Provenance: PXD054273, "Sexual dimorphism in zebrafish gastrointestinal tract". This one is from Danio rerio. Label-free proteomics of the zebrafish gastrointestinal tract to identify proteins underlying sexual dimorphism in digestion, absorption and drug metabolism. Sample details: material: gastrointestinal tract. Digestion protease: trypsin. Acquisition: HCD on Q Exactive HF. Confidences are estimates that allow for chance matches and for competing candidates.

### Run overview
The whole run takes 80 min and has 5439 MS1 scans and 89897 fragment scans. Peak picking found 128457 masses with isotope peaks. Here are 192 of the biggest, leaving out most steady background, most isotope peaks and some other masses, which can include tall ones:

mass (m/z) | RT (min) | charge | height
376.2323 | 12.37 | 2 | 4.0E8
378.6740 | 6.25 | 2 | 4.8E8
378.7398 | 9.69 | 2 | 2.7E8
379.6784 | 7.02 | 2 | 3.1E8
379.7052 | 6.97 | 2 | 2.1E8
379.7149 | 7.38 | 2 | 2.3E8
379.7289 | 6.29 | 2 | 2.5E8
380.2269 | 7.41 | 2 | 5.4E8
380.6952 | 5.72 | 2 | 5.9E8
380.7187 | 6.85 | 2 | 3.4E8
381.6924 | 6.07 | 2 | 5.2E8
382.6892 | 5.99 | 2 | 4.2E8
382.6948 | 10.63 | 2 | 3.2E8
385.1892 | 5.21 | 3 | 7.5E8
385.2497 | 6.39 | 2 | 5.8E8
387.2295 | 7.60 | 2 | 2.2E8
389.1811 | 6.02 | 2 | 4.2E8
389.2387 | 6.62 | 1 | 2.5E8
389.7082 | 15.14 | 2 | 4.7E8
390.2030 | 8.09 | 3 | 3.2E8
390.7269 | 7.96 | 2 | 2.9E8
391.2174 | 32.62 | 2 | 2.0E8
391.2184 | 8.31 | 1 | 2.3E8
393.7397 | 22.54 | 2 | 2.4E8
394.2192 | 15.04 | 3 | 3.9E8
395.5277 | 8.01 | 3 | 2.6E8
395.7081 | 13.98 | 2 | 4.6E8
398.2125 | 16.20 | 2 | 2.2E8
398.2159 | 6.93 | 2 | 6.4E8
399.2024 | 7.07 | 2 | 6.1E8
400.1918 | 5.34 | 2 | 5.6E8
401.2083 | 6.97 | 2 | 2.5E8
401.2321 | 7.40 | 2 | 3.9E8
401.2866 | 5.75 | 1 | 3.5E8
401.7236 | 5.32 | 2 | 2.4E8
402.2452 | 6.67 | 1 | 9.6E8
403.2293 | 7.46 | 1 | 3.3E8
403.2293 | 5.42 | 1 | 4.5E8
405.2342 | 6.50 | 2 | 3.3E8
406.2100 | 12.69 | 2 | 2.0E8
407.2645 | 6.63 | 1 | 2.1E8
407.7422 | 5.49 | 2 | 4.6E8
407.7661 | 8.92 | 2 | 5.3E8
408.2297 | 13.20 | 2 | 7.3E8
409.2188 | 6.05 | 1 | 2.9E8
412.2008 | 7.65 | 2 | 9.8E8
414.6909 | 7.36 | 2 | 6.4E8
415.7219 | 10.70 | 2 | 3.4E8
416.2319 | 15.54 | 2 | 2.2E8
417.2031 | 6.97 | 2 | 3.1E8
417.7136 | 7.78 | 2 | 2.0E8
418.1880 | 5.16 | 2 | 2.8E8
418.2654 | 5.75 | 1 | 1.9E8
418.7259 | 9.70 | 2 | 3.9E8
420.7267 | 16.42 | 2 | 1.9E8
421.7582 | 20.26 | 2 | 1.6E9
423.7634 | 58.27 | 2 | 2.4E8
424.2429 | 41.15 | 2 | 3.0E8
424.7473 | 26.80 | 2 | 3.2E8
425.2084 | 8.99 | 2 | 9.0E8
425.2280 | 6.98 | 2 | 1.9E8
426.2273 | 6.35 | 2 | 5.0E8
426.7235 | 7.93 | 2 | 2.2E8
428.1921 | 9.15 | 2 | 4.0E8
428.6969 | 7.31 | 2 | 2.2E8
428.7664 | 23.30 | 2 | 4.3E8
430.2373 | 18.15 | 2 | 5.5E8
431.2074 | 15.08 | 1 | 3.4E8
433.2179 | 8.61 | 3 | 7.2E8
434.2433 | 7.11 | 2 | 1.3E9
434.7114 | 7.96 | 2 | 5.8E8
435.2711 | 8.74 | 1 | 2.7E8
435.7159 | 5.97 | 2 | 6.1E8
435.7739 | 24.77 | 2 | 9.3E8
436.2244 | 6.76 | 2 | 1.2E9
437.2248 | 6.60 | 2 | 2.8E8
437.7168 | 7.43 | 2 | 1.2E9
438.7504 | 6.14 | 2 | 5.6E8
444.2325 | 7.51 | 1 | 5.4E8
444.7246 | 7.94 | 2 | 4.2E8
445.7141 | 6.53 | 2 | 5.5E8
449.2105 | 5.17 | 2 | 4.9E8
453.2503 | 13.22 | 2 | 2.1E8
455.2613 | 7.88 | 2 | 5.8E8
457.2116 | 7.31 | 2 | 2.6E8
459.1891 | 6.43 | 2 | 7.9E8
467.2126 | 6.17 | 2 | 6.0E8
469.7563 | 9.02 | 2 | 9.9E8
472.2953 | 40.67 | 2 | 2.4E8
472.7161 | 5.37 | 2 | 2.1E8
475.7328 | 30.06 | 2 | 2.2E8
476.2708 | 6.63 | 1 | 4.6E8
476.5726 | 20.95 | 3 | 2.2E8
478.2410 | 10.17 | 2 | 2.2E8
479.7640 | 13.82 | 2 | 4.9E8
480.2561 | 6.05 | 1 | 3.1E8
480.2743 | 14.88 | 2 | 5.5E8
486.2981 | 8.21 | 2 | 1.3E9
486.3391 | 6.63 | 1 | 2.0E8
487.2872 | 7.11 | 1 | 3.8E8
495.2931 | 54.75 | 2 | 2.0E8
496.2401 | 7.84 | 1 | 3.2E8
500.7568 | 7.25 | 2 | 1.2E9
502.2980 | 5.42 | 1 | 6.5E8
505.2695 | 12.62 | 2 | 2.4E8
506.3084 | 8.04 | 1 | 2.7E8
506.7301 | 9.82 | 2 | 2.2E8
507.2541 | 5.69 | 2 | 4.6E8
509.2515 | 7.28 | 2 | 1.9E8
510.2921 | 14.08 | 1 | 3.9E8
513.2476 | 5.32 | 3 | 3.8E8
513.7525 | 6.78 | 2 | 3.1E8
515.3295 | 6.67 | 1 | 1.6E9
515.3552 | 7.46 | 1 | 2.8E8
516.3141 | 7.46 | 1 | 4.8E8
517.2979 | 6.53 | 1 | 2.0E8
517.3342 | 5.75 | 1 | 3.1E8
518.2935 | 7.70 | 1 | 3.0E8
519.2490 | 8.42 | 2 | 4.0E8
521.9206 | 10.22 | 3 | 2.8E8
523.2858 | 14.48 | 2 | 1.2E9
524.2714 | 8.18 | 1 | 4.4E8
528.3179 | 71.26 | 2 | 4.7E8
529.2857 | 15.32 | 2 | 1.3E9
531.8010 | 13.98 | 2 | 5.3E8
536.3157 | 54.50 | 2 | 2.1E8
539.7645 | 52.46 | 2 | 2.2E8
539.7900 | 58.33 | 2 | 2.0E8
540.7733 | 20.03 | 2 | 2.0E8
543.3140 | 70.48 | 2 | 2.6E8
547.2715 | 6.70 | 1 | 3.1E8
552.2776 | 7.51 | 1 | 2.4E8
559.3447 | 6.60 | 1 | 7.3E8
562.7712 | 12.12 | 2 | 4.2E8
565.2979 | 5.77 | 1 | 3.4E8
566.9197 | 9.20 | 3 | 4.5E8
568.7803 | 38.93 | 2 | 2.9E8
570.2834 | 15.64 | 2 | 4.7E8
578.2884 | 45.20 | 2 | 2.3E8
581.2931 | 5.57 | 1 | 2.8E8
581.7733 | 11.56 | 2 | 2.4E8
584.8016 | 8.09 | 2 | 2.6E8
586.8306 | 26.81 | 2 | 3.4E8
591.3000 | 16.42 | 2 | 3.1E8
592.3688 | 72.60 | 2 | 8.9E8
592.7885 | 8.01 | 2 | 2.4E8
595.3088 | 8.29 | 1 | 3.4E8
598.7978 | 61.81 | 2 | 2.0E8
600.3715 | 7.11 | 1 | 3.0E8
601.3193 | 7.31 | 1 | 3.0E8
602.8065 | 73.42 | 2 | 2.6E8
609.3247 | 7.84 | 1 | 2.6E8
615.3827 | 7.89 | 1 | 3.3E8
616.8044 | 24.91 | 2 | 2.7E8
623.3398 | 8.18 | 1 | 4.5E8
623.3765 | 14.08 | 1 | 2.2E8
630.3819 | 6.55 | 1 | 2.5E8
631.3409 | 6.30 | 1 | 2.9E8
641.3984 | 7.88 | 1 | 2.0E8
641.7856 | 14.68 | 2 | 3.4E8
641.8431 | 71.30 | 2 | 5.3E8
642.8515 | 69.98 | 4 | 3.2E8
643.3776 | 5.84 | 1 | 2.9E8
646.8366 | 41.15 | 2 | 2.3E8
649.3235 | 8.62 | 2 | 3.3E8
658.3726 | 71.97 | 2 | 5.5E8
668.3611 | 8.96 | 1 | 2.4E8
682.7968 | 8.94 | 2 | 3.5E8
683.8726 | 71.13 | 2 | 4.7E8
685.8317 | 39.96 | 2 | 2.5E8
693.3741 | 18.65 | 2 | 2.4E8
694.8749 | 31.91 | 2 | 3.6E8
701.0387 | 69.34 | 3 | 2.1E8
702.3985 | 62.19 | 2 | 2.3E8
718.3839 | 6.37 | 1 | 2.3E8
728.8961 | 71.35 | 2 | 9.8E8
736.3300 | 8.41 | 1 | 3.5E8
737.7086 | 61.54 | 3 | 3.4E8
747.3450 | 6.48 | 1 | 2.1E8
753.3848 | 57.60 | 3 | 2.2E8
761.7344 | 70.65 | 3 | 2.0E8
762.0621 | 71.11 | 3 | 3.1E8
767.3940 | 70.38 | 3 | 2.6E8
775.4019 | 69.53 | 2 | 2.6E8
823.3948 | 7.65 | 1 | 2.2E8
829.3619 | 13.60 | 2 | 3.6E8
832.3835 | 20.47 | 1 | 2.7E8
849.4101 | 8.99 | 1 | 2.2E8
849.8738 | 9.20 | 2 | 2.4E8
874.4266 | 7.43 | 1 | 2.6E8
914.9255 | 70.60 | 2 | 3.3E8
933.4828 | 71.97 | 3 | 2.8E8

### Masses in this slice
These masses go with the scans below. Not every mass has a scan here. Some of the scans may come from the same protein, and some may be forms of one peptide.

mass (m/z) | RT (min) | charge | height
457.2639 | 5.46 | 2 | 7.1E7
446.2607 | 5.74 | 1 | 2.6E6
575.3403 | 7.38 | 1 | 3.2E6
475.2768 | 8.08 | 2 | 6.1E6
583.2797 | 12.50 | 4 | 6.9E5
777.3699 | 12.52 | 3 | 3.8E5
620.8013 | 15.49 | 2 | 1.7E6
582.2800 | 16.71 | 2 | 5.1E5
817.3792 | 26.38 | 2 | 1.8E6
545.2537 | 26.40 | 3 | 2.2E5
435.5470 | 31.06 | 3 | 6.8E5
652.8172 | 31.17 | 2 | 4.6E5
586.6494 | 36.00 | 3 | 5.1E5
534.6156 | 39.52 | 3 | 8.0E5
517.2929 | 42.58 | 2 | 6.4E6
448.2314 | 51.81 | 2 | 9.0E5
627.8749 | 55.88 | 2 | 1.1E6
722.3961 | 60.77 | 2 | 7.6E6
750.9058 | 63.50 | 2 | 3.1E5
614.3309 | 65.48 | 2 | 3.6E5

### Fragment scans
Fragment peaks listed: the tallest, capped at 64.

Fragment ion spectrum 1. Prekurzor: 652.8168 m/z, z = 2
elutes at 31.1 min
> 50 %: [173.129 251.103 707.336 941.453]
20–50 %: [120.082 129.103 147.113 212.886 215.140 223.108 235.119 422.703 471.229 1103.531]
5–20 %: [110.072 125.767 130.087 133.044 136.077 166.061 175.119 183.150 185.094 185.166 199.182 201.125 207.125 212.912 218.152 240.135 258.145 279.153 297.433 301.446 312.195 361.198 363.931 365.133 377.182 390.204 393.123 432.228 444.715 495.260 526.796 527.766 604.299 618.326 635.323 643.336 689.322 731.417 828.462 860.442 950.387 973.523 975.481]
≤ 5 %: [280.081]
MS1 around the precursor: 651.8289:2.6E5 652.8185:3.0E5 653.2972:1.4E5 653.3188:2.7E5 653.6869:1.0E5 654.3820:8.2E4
Assignments: 147.113 [y(1)], 495.260 [y(4)], 707.336 [y(6)], 422.703 [y(7) 2+], 941.453 [y(8)], 471.229 [y(8) 2+], 527.766 [y(9) 2+], 251.103 [b(2)], 129.103 [y(1)-H2O], 130.087 [y(1)-NH3], 689.322 [y(6)-H2O], 223.108 [a(2)], 207.125 [int(PH-CO)], 235.119 [int(PH)], 110.072 [imm. H], 120.082 [imm. F], 136.077 [imm. Y]
Best hit: SYIPHPDFNSK
Confidence: high, 99%

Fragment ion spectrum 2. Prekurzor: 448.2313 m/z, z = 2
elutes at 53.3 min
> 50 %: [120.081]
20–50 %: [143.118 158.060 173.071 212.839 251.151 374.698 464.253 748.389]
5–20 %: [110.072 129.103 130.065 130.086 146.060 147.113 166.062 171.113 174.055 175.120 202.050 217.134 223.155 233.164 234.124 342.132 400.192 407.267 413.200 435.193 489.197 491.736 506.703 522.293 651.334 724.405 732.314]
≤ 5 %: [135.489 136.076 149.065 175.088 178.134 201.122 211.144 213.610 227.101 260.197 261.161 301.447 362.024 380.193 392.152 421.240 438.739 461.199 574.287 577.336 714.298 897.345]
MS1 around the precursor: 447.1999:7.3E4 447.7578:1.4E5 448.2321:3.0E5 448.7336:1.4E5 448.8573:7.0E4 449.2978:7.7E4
Assignments: 147.113 [y(1)], 260.197 [y(2)], 407.267 [y(3)], 522.293 [y(4)], 651.334 [y(5)], 748.389 [y(6)], 374.698 [y(6) 2+], 489.197 [b(4)], 129.103 [y(1)-H2O], 130.086 [y(1)-NH3], 217.134 [a(2)], 342.132 [int(PED)], 120.081 [imm. F]
Best hit: FPEDFLK
Confidence: high, 99%

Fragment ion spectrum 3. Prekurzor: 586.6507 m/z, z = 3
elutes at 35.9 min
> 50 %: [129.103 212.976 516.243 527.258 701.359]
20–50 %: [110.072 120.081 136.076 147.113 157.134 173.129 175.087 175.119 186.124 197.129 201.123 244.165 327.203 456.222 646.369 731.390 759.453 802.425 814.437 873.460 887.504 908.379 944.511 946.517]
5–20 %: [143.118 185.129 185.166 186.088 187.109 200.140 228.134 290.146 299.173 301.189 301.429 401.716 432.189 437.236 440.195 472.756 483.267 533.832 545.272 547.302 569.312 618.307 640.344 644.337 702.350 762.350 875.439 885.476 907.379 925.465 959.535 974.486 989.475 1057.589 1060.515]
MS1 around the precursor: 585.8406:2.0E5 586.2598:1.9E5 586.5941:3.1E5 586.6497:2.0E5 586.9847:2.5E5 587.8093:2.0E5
Assignments: 175.119 [y(1)], 290.146 [y(2)], 516.243 [y(4)], 644.337 [y(5)], 701.359 [y(6)], 814.437 [y(7)], 885.476 [y(8)], 618.307 [b(5)], 731.390 [b(6)], 802.425 [b(7)], 401.716 [b(7) 2+], 873.460 [b(8)], 437.236 [b(8) 2+], 944.511 [b(9)], 472.756 [b(9) 2+], 1057.589 [b(10)], 327.203 [int(LAAA)]
Best hit: RLC[Carbamidomethyl]STLAAALGKPEDR
Confidence: high, 99%

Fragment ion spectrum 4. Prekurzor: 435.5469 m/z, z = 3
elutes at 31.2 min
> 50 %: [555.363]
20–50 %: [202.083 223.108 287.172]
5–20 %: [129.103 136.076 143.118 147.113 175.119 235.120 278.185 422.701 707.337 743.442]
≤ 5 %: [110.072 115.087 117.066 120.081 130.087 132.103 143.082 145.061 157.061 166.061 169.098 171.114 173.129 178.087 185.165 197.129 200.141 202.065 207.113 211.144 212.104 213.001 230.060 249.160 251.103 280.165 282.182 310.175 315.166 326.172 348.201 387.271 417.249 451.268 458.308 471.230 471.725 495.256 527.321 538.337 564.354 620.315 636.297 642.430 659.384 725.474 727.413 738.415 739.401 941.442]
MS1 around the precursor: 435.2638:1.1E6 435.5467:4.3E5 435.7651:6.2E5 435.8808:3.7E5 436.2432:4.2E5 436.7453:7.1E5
The same neutral mass as scan 1, in a different charge state and at about the same time. The peaks in common include scan 1's b(2), y(1), y(4), y(6), y(7) 2+, y(8) and y(8) 2+.
Assignments: 147.113 [y(1)], 495.256 [y(4)], 707.337 [y(6)], 422.701 [y(7) 2+], 941.442 [y(8)], 471.230 [y(8) 2+], 251.103 [b(2)], 129.103 [y(1)-H2O], 130.087 [y(1)-NH3], 223.108 [a(2)], 110.072 [imm. H], 120.081 [imm. F], 136.076 [imm. Y]
Best hit: SYIPHPDFNSK
Confidence: high, 99%

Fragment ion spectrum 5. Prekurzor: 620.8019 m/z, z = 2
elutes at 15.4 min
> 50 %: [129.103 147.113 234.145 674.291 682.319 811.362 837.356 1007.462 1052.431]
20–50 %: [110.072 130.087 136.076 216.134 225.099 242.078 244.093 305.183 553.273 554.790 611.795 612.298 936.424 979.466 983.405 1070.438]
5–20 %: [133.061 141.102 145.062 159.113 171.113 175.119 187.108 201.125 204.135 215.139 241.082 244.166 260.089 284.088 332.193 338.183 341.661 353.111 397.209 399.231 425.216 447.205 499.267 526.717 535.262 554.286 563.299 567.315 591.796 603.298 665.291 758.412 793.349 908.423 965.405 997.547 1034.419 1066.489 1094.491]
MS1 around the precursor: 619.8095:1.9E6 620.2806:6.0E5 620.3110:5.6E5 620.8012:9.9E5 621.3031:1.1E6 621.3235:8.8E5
Assignments: 147.113 [y(1)], 234.145 [y(2)], 305.183 [y(3)], 567.315 [y(5)], 674.291 [b(5)], 837.356 [b(6)], 936.424 [b(7)], 1007.462 [b(8)], 1094.491 [b(9)], 129.103 [y(1)-H2O], 130.087 [y(1)-NH3], 216.134 [y(2)-H2O], 1066.489 [y(9)-H2O], 908.423 [a(7)], 979.466 [a(8)], 611.795 [parent-H2O 2+], 136.076 [imm. Y], 612.298 [parent-H2O 2+ isotope]
Best hit: RWESDYVASK
Confidence: high, 99%

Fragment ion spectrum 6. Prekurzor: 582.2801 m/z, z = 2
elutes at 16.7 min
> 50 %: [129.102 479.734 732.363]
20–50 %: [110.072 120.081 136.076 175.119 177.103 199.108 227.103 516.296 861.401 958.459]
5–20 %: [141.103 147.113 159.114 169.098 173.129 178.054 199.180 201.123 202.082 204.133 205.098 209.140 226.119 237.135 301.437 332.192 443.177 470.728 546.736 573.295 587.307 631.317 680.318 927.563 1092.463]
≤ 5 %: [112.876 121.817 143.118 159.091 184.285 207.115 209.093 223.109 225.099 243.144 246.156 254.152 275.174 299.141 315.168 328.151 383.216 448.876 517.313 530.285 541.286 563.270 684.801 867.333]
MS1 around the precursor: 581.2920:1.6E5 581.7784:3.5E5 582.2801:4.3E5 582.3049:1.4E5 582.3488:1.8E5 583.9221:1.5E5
Assignments: 175.119 [y(1)], 631.317 [y(5)], 732.363 [y(6)], 861.401 [y(7)], 958.459 [y(8)], 479.734 [y(8) 2+], 205.098 [b(2)], 470.728 [y(8)-H2O 2+], 177.103 [a(2)], 199.108 [int(PE-CO)], 209.093 [int(PE-H2O)], 227.103 [int(PE)], 328.151 [int(PET)], 443.177 [int(PETD)], 120.081 [imm. F]
Best hit: GFPETDNQVR isolated at M+1
Confidence: high, 99%

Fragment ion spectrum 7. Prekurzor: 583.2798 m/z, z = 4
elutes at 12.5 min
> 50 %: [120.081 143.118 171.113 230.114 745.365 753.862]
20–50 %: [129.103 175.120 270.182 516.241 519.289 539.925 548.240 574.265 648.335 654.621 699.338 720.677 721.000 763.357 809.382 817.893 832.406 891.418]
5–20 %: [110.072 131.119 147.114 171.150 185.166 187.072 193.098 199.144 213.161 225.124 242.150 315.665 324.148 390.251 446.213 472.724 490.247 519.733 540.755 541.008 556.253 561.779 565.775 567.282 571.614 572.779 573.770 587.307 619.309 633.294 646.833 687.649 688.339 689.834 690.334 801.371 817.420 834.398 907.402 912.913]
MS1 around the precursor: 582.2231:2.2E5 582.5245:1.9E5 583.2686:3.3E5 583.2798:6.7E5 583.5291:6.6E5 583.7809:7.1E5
Assignments: 175.120 [y(1)], 390.251 [y(3)], 519.289 [y(4)], 648.335 [y(5)], 763.357 [y(6)], 834.398 [y(7)], 891.418 [y(8)], 446.213 [y(8) 2+], 519.733 [y(9) 2+], 548.240 [y(10) 2+], 912.913 [y(16) 2+], 654.621 [y(17) 3+], 687.649 [y(18) 3+], 720.677 [y(19) 3+], 540.755 [y(19) 4+], 171.113 [b(2)], 270.182 [b(3)], 561.779 [b(10) 2+], 646.833 [b(12) 2+], 315.665 [y(5)-H2O 2+], 516.241 [y(10)-CH4SO 2+], 143.118 [a(2)], 567.282 [parent-CH4SO 4+], 110.072 [imm. H], 541.008 [y(19) 4+ isotope]
Best hit: AVVVHEKEDDLGM[Oxidation]GADEESKR
Confidence: high, 99%

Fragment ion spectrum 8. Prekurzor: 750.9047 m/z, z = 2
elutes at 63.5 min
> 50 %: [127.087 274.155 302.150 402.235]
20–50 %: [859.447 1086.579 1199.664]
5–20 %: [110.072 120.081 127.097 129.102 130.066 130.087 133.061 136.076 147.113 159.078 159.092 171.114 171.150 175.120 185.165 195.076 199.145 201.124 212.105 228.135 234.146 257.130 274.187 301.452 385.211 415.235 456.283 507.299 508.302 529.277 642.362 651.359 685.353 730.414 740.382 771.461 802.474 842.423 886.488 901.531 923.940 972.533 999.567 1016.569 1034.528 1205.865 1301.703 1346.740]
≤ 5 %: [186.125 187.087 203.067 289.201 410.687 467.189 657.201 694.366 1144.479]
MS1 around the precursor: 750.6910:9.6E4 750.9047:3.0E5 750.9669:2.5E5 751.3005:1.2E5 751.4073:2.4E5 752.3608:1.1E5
Assignments: 147.113 [y(1)], 234.146 [y(2)], 402.235 [y(4)], 730.414 [y(7)], 859.447 [y(8)], 972.533 [y(9)], 1086.579 [y(10)], 1199.664 [y(11)], 1346.740 [y(12)], 302.150 [b(2)], 415.235 [b(3)], 529.277 [b(4)], 642.362 [b(5)], 129.102 [y(1)-H2O], 130.087 [y(1)-NH3], 385.211 [y(4)-NH3], 842.423 [y(8)-NH3], 127.087 [a(1)], 274.155 [a(2)], 159.078 [int(AS)], 228.135 [int(IN)], 120.081 [imm. F]
Best hit: [Carbamidomethyl]-PFINIETNLPASK
Confidence: medium, 80%

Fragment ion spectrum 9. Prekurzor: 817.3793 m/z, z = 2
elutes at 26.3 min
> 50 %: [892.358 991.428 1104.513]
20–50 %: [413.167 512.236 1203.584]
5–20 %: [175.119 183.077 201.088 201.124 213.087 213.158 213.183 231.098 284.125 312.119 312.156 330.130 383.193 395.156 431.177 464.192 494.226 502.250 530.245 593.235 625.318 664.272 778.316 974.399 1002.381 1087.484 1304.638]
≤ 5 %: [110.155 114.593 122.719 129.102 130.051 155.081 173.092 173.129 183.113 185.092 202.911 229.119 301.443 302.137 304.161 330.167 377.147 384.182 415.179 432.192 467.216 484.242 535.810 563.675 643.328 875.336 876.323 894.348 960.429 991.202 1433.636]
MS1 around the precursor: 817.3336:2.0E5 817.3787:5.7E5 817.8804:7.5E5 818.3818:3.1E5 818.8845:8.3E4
Assignments: 175.119 [y(1)], 304.161 [y(2)], 464.192 [y(3)], 593.235 [y(4)], 664.272 [y(5)], 778.316 [y(6)], 892.358 [y(7)], 991.428 [y(8)], 1104.513 [y(9)], 1203.584 [y(10)], 1304.638 [y(11)], 201.088 [b(2)], 330.130 [b(3)], 431.177 [b(4)], 530.245 [b(5)], 643.328 [b(6)], 875.336 [y(7)-NH3], 974.399 [y(8)-NH3], 1087.484 [y(9)-NH3], 183.077 [b(2)-H2O], 312.119 [b(3)-H2O], 413.167 [b(4)-H2O], 512.236 [b(5)-H2O], 625.318 [b(6)-H2O], 173.092 [a(2)], 302.137 [a(3)], 502.250 [a(5)], 173.129 [int(TV-CO)], 183.113 [int(TV-H2O)], 201.124 [int(TV)], 213.087 [int(ET-H2O)], 213.158 [int(VI)], 231.098 [int(ET)], 312.156 [int(ETV-H2O)], 330.167 [int(ETV)]
Best hit: EAETVIVNNAEC[Carbamidomethyl]ER
Confidence: high, 99%

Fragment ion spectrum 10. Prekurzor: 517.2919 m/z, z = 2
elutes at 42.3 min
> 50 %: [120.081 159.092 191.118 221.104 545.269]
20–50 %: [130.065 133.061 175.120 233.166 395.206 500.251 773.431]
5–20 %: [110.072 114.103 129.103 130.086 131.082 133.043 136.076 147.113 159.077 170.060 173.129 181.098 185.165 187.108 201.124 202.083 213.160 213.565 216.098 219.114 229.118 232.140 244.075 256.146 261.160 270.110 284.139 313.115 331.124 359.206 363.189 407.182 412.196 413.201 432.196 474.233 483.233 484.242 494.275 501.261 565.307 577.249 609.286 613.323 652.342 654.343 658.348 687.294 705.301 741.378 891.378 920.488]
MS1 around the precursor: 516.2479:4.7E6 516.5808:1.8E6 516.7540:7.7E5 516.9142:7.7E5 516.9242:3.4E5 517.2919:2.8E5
Assignments: 175.120 [y(1)], 232.140 [y(2)], 773.431 [y(8)], 920.488 [y(9)], 261.160 [b(2)], 233.166 [a(2)], 120.081 [imm. F]
Best hit: LFGGQSVLGR
Confidence: fairly high, 90%

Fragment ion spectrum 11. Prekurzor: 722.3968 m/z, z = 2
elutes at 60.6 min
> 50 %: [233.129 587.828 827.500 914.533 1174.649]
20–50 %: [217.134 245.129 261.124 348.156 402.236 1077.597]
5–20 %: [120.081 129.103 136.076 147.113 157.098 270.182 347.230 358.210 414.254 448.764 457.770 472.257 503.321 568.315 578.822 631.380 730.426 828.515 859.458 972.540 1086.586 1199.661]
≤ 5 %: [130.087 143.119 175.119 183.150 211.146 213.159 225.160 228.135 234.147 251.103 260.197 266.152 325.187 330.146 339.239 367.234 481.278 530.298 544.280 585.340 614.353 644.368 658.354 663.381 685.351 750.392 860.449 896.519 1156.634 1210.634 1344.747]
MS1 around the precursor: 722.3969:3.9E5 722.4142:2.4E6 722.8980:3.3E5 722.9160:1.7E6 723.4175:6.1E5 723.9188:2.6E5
Assignments: 147.113 [y(1)], 234.147 [y(2)], 402.236 [y(4)], 859.458 [y(8)], 972.540 [y(9)], 1086.586 [y(10)], 1199.661 [y(11)], 245.129 [b(2)], 358.210 [b(3)], 472.257 [b(4)], 585.340 [b(5)], 1210.634 [b(11)], 129.103 [y(1)-H2O], 130.087 [y(1)-NH3], 568.315 [b(5)-NH3], 217.134 [a(2)], 325.187 [int(NLP)], 120.081 [imm. F]
Best hit: PFINIETNLPASK
Confidence: high, 99%

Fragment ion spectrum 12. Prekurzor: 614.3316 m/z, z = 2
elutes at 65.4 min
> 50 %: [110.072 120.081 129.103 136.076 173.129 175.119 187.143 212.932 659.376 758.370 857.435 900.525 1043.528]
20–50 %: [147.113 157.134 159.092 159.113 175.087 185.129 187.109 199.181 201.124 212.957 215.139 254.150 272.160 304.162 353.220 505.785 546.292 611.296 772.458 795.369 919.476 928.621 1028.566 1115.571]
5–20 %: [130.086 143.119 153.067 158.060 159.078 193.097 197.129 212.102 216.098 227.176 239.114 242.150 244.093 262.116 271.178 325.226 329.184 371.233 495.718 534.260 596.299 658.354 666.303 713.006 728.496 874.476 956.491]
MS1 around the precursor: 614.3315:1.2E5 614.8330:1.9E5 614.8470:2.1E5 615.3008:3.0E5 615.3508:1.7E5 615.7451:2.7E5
Assignments: 175.119 [y(1)], 611.296 [y(4)], 758.370 [y(5)], 857.435 [y(6)], 956.491 [y(7)], 1043.528 [y(8)], 185.129 [b(2)], 272.160 [b(3)], 371.233 [b(4)], 271.178 [y(2)-NH3], 254.150 [b(3)-H2O], 353.220 [b(4)-H2O], 157.134 [a(2)], 120.081 [imm. F], 136.076 [imm. Y]
Best hit: LASVVFYC[Carbamidomethyl]LR
Confidence: high, 99%

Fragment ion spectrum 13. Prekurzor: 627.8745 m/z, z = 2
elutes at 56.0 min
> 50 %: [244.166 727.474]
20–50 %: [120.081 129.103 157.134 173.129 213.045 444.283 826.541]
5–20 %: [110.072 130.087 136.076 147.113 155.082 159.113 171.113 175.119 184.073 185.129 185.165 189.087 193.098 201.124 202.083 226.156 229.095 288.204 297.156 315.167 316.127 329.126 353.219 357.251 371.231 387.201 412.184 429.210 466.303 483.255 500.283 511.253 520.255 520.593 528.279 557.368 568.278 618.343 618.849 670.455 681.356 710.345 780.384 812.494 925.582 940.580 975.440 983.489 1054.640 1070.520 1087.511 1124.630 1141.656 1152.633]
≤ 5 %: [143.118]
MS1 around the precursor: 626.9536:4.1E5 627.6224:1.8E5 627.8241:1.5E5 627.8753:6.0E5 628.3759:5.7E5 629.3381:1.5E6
Assignments: 147.113 [y(1)], 244.166 [y(2)], 357.251 [y(3)], 444.283 [y(4)], 557.368 [y(5)], 670.455 [y(6)], 727.474 [y(7)], 826.541 [y(8)], 940.580 [y(9)], 1141.656 [y(11)], 201.124 [b(2)], 315.167 [b(3)], 429.210 [b(4)], 528.279 [b(5)], 129.103 [y(1)-H2O], 130.087 [y(1)-NH3], 226.156 [y(2)-H2O], 1124.630 [y(11)-NH3], 297.156 [b(3)-H2O], 412.184 [b(4)-NH3], 511.253 [b(5)-NH3], 568.278 [b(6)-NH3], 681.356 [b(7)-NH3], 173.129 [a(2)], 500.283 [a(5)], 143.118 [int(GL-CO)], 171.113 [int(GL)], 184.073 [int(SN-H2O)], 202.083 [int(SN)], 229.095 [int(NN)], 316.127 [int(SNN)], 371.231 [int(GLIS)]
Best hit: LSNNVGLISLPK
Confidence: high, 99%

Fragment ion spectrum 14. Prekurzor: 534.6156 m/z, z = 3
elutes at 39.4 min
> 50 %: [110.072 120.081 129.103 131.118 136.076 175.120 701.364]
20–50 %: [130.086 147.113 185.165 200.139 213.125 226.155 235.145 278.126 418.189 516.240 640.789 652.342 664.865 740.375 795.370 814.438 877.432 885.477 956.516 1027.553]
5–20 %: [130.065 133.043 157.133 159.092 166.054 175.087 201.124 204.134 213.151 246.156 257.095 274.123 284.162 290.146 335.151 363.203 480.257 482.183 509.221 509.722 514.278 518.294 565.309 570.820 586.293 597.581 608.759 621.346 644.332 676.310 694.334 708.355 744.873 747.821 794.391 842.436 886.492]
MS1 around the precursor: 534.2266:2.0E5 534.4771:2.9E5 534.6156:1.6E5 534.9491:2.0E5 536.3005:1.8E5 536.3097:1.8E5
Compared with scan 3, the neutral mass is about 156.11 Da lighter. The peaks in common include scan 3's y(1), y(2), y(4), y(5), y(6), y(7) and y(8).
Assignments: 175.120 [y(1)], 290.146 [y(2)], 516.240 [y(4)], 644.332 [y(5)], 701.364 [y(6)], 814.438 [y(7)], 885.477 [y(8)], 956.516 [y(9)], 1027.553 [y(10)], 514.278 [y(10) 2+], 570.820 [y(11) 2+], 621.346 [y(12) 2+], 664.865 [y(13) 2+], 744.873 [y(14) 2+], 274.123 [b(2)], 133.043 [imm. C(cam)]
Best hit: LC[Carbamidomethyl]STLAAALGKPEDR
Confidence: high, 99%

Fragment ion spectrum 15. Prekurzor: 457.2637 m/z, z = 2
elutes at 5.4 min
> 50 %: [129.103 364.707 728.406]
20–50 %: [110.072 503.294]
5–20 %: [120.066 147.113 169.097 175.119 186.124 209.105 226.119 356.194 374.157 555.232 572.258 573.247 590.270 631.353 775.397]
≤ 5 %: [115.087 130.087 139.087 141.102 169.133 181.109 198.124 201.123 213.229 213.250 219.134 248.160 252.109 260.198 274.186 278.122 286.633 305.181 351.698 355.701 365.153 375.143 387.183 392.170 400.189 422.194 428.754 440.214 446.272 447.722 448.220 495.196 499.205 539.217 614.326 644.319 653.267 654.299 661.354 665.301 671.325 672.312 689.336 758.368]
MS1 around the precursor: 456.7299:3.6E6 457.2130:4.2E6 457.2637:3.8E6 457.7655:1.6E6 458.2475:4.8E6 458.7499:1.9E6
Assignments: 175.119 [y(1)], 503.294 [y(4)], 631.353 [y(5)], 728.406 [y(6)], 364.707 [y(6) 2+], 186.124 [b(2)], 614.326 [y(5)-NH3], 355.701 [y(6)-H2O 2+], 356.194 [y(6)-NH3 2+], 169.097 [b(2)-NH3], 198.124 [int(PQ-CO)], 226.119 [int(PQ)]
Best hit: KGPQEKAR
Confidence: medium, 75%

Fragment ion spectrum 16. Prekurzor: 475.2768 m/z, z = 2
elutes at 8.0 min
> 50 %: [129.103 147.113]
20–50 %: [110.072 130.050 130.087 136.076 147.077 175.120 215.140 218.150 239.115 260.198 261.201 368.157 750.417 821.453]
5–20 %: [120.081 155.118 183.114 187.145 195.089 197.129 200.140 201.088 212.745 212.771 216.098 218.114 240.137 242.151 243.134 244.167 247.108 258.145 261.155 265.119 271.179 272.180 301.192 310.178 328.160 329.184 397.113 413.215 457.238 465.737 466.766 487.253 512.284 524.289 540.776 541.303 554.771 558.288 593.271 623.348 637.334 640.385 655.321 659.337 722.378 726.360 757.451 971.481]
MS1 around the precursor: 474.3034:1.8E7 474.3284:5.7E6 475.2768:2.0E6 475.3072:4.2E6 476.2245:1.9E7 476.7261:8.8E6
Assignments: 147.113 [y(1)], 310.178 [y(2)], 637.334 [y(5)], 750.417 [y(6)], 821.453 [y(7)], 200.140 [b(2)], 640.385 [b(6)], 129.103 [y(1)-H2O], 130.087 [y(1)-NH3], 183.114 [b(2)-NH3], 524.289 [b(5)-NH3], 623.348 [b(6)-NH3], 466.766 [parent-NH3 2+], 413.215 [int(AINN)], 136.076 [imm. Y]
Best hit: KAINNVYK
Confidence: high, 99%

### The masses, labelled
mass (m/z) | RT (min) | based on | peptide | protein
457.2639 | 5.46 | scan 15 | KGPQEKAR (uncertain) | -
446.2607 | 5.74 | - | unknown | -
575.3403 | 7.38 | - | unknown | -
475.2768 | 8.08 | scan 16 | KAINNVYK | si:dkey-21e2.10
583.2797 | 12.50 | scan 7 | AVVVHEKEDDLGM[Oxidation]GADEESKR | sod3a
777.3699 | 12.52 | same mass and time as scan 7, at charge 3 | AVVVHEKEDDLGM[Oxidation]GADEESKR | sod3a
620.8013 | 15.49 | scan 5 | RWESDYVASK | si:dkey-21e2.10
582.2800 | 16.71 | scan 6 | GFPETDNQVR isolated at M+1 | sod3a
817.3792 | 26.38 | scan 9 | EAETVIVNNAEC[Carbamidomethyl]ER | si:dkey-21e2.10
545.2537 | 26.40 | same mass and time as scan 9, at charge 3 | EAETVIVNNAEC[Carbamidomethyl]ER | si:dkey-21e2.10
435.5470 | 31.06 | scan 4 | SYIPHPDFNSK | si:dkey-21e2.10
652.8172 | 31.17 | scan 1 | SYIPHPDFNSK | si:dkey-21e2.10
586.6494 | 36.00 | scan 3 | RLC[Carbamidomethyl]STLAAALGKPEDR | ddt
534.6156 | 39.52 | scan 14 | LC[Carbamidomethyl]STLAAALGKPEDR | ddt
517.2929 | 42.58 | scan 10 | LFGGQSVLGR | sod3a
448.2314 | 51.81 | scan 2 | FPEDFLK | ddt
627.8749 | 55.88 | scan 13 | LSNNVGLISLPK | si:dkey-21e2.10
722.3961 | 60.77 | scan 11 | PFINIETNLPASK | ddt
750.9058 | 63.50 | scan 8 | [Carbamidomethyl]-PFINIETNLPASK (uncertain) | ddt, if the peptide is right
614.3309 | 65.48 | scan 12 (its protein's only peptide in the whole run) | LASVVFYC[Carbamidomethyl]LR | gkup (rests on one peptide)

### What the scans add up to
- Scans 1, 4, 5, 9, 13 and 16: 5 peptides of Duodenase-1 (si:dkey-21e2.10, A0A8M9Q7D5). These scans cover residues 84-91, 94-104, 121-132 and 163-186 of its 249 residues.
- Scans 2, 3, 11 and 14: 4 peptides of D-dopachrome decarboxylase (ddt, Q6IQL4). These scans cover residues 2-37 of its 118 residues. Scan 8 may belong here too.
- Scans 6, 7 and 10: 3 peptides of Extracellular superoxide dismutase [Cu-Zn] (sod3a, A5PLA4). These scans cover residues 84-93 and 149-179 of its 213 residues.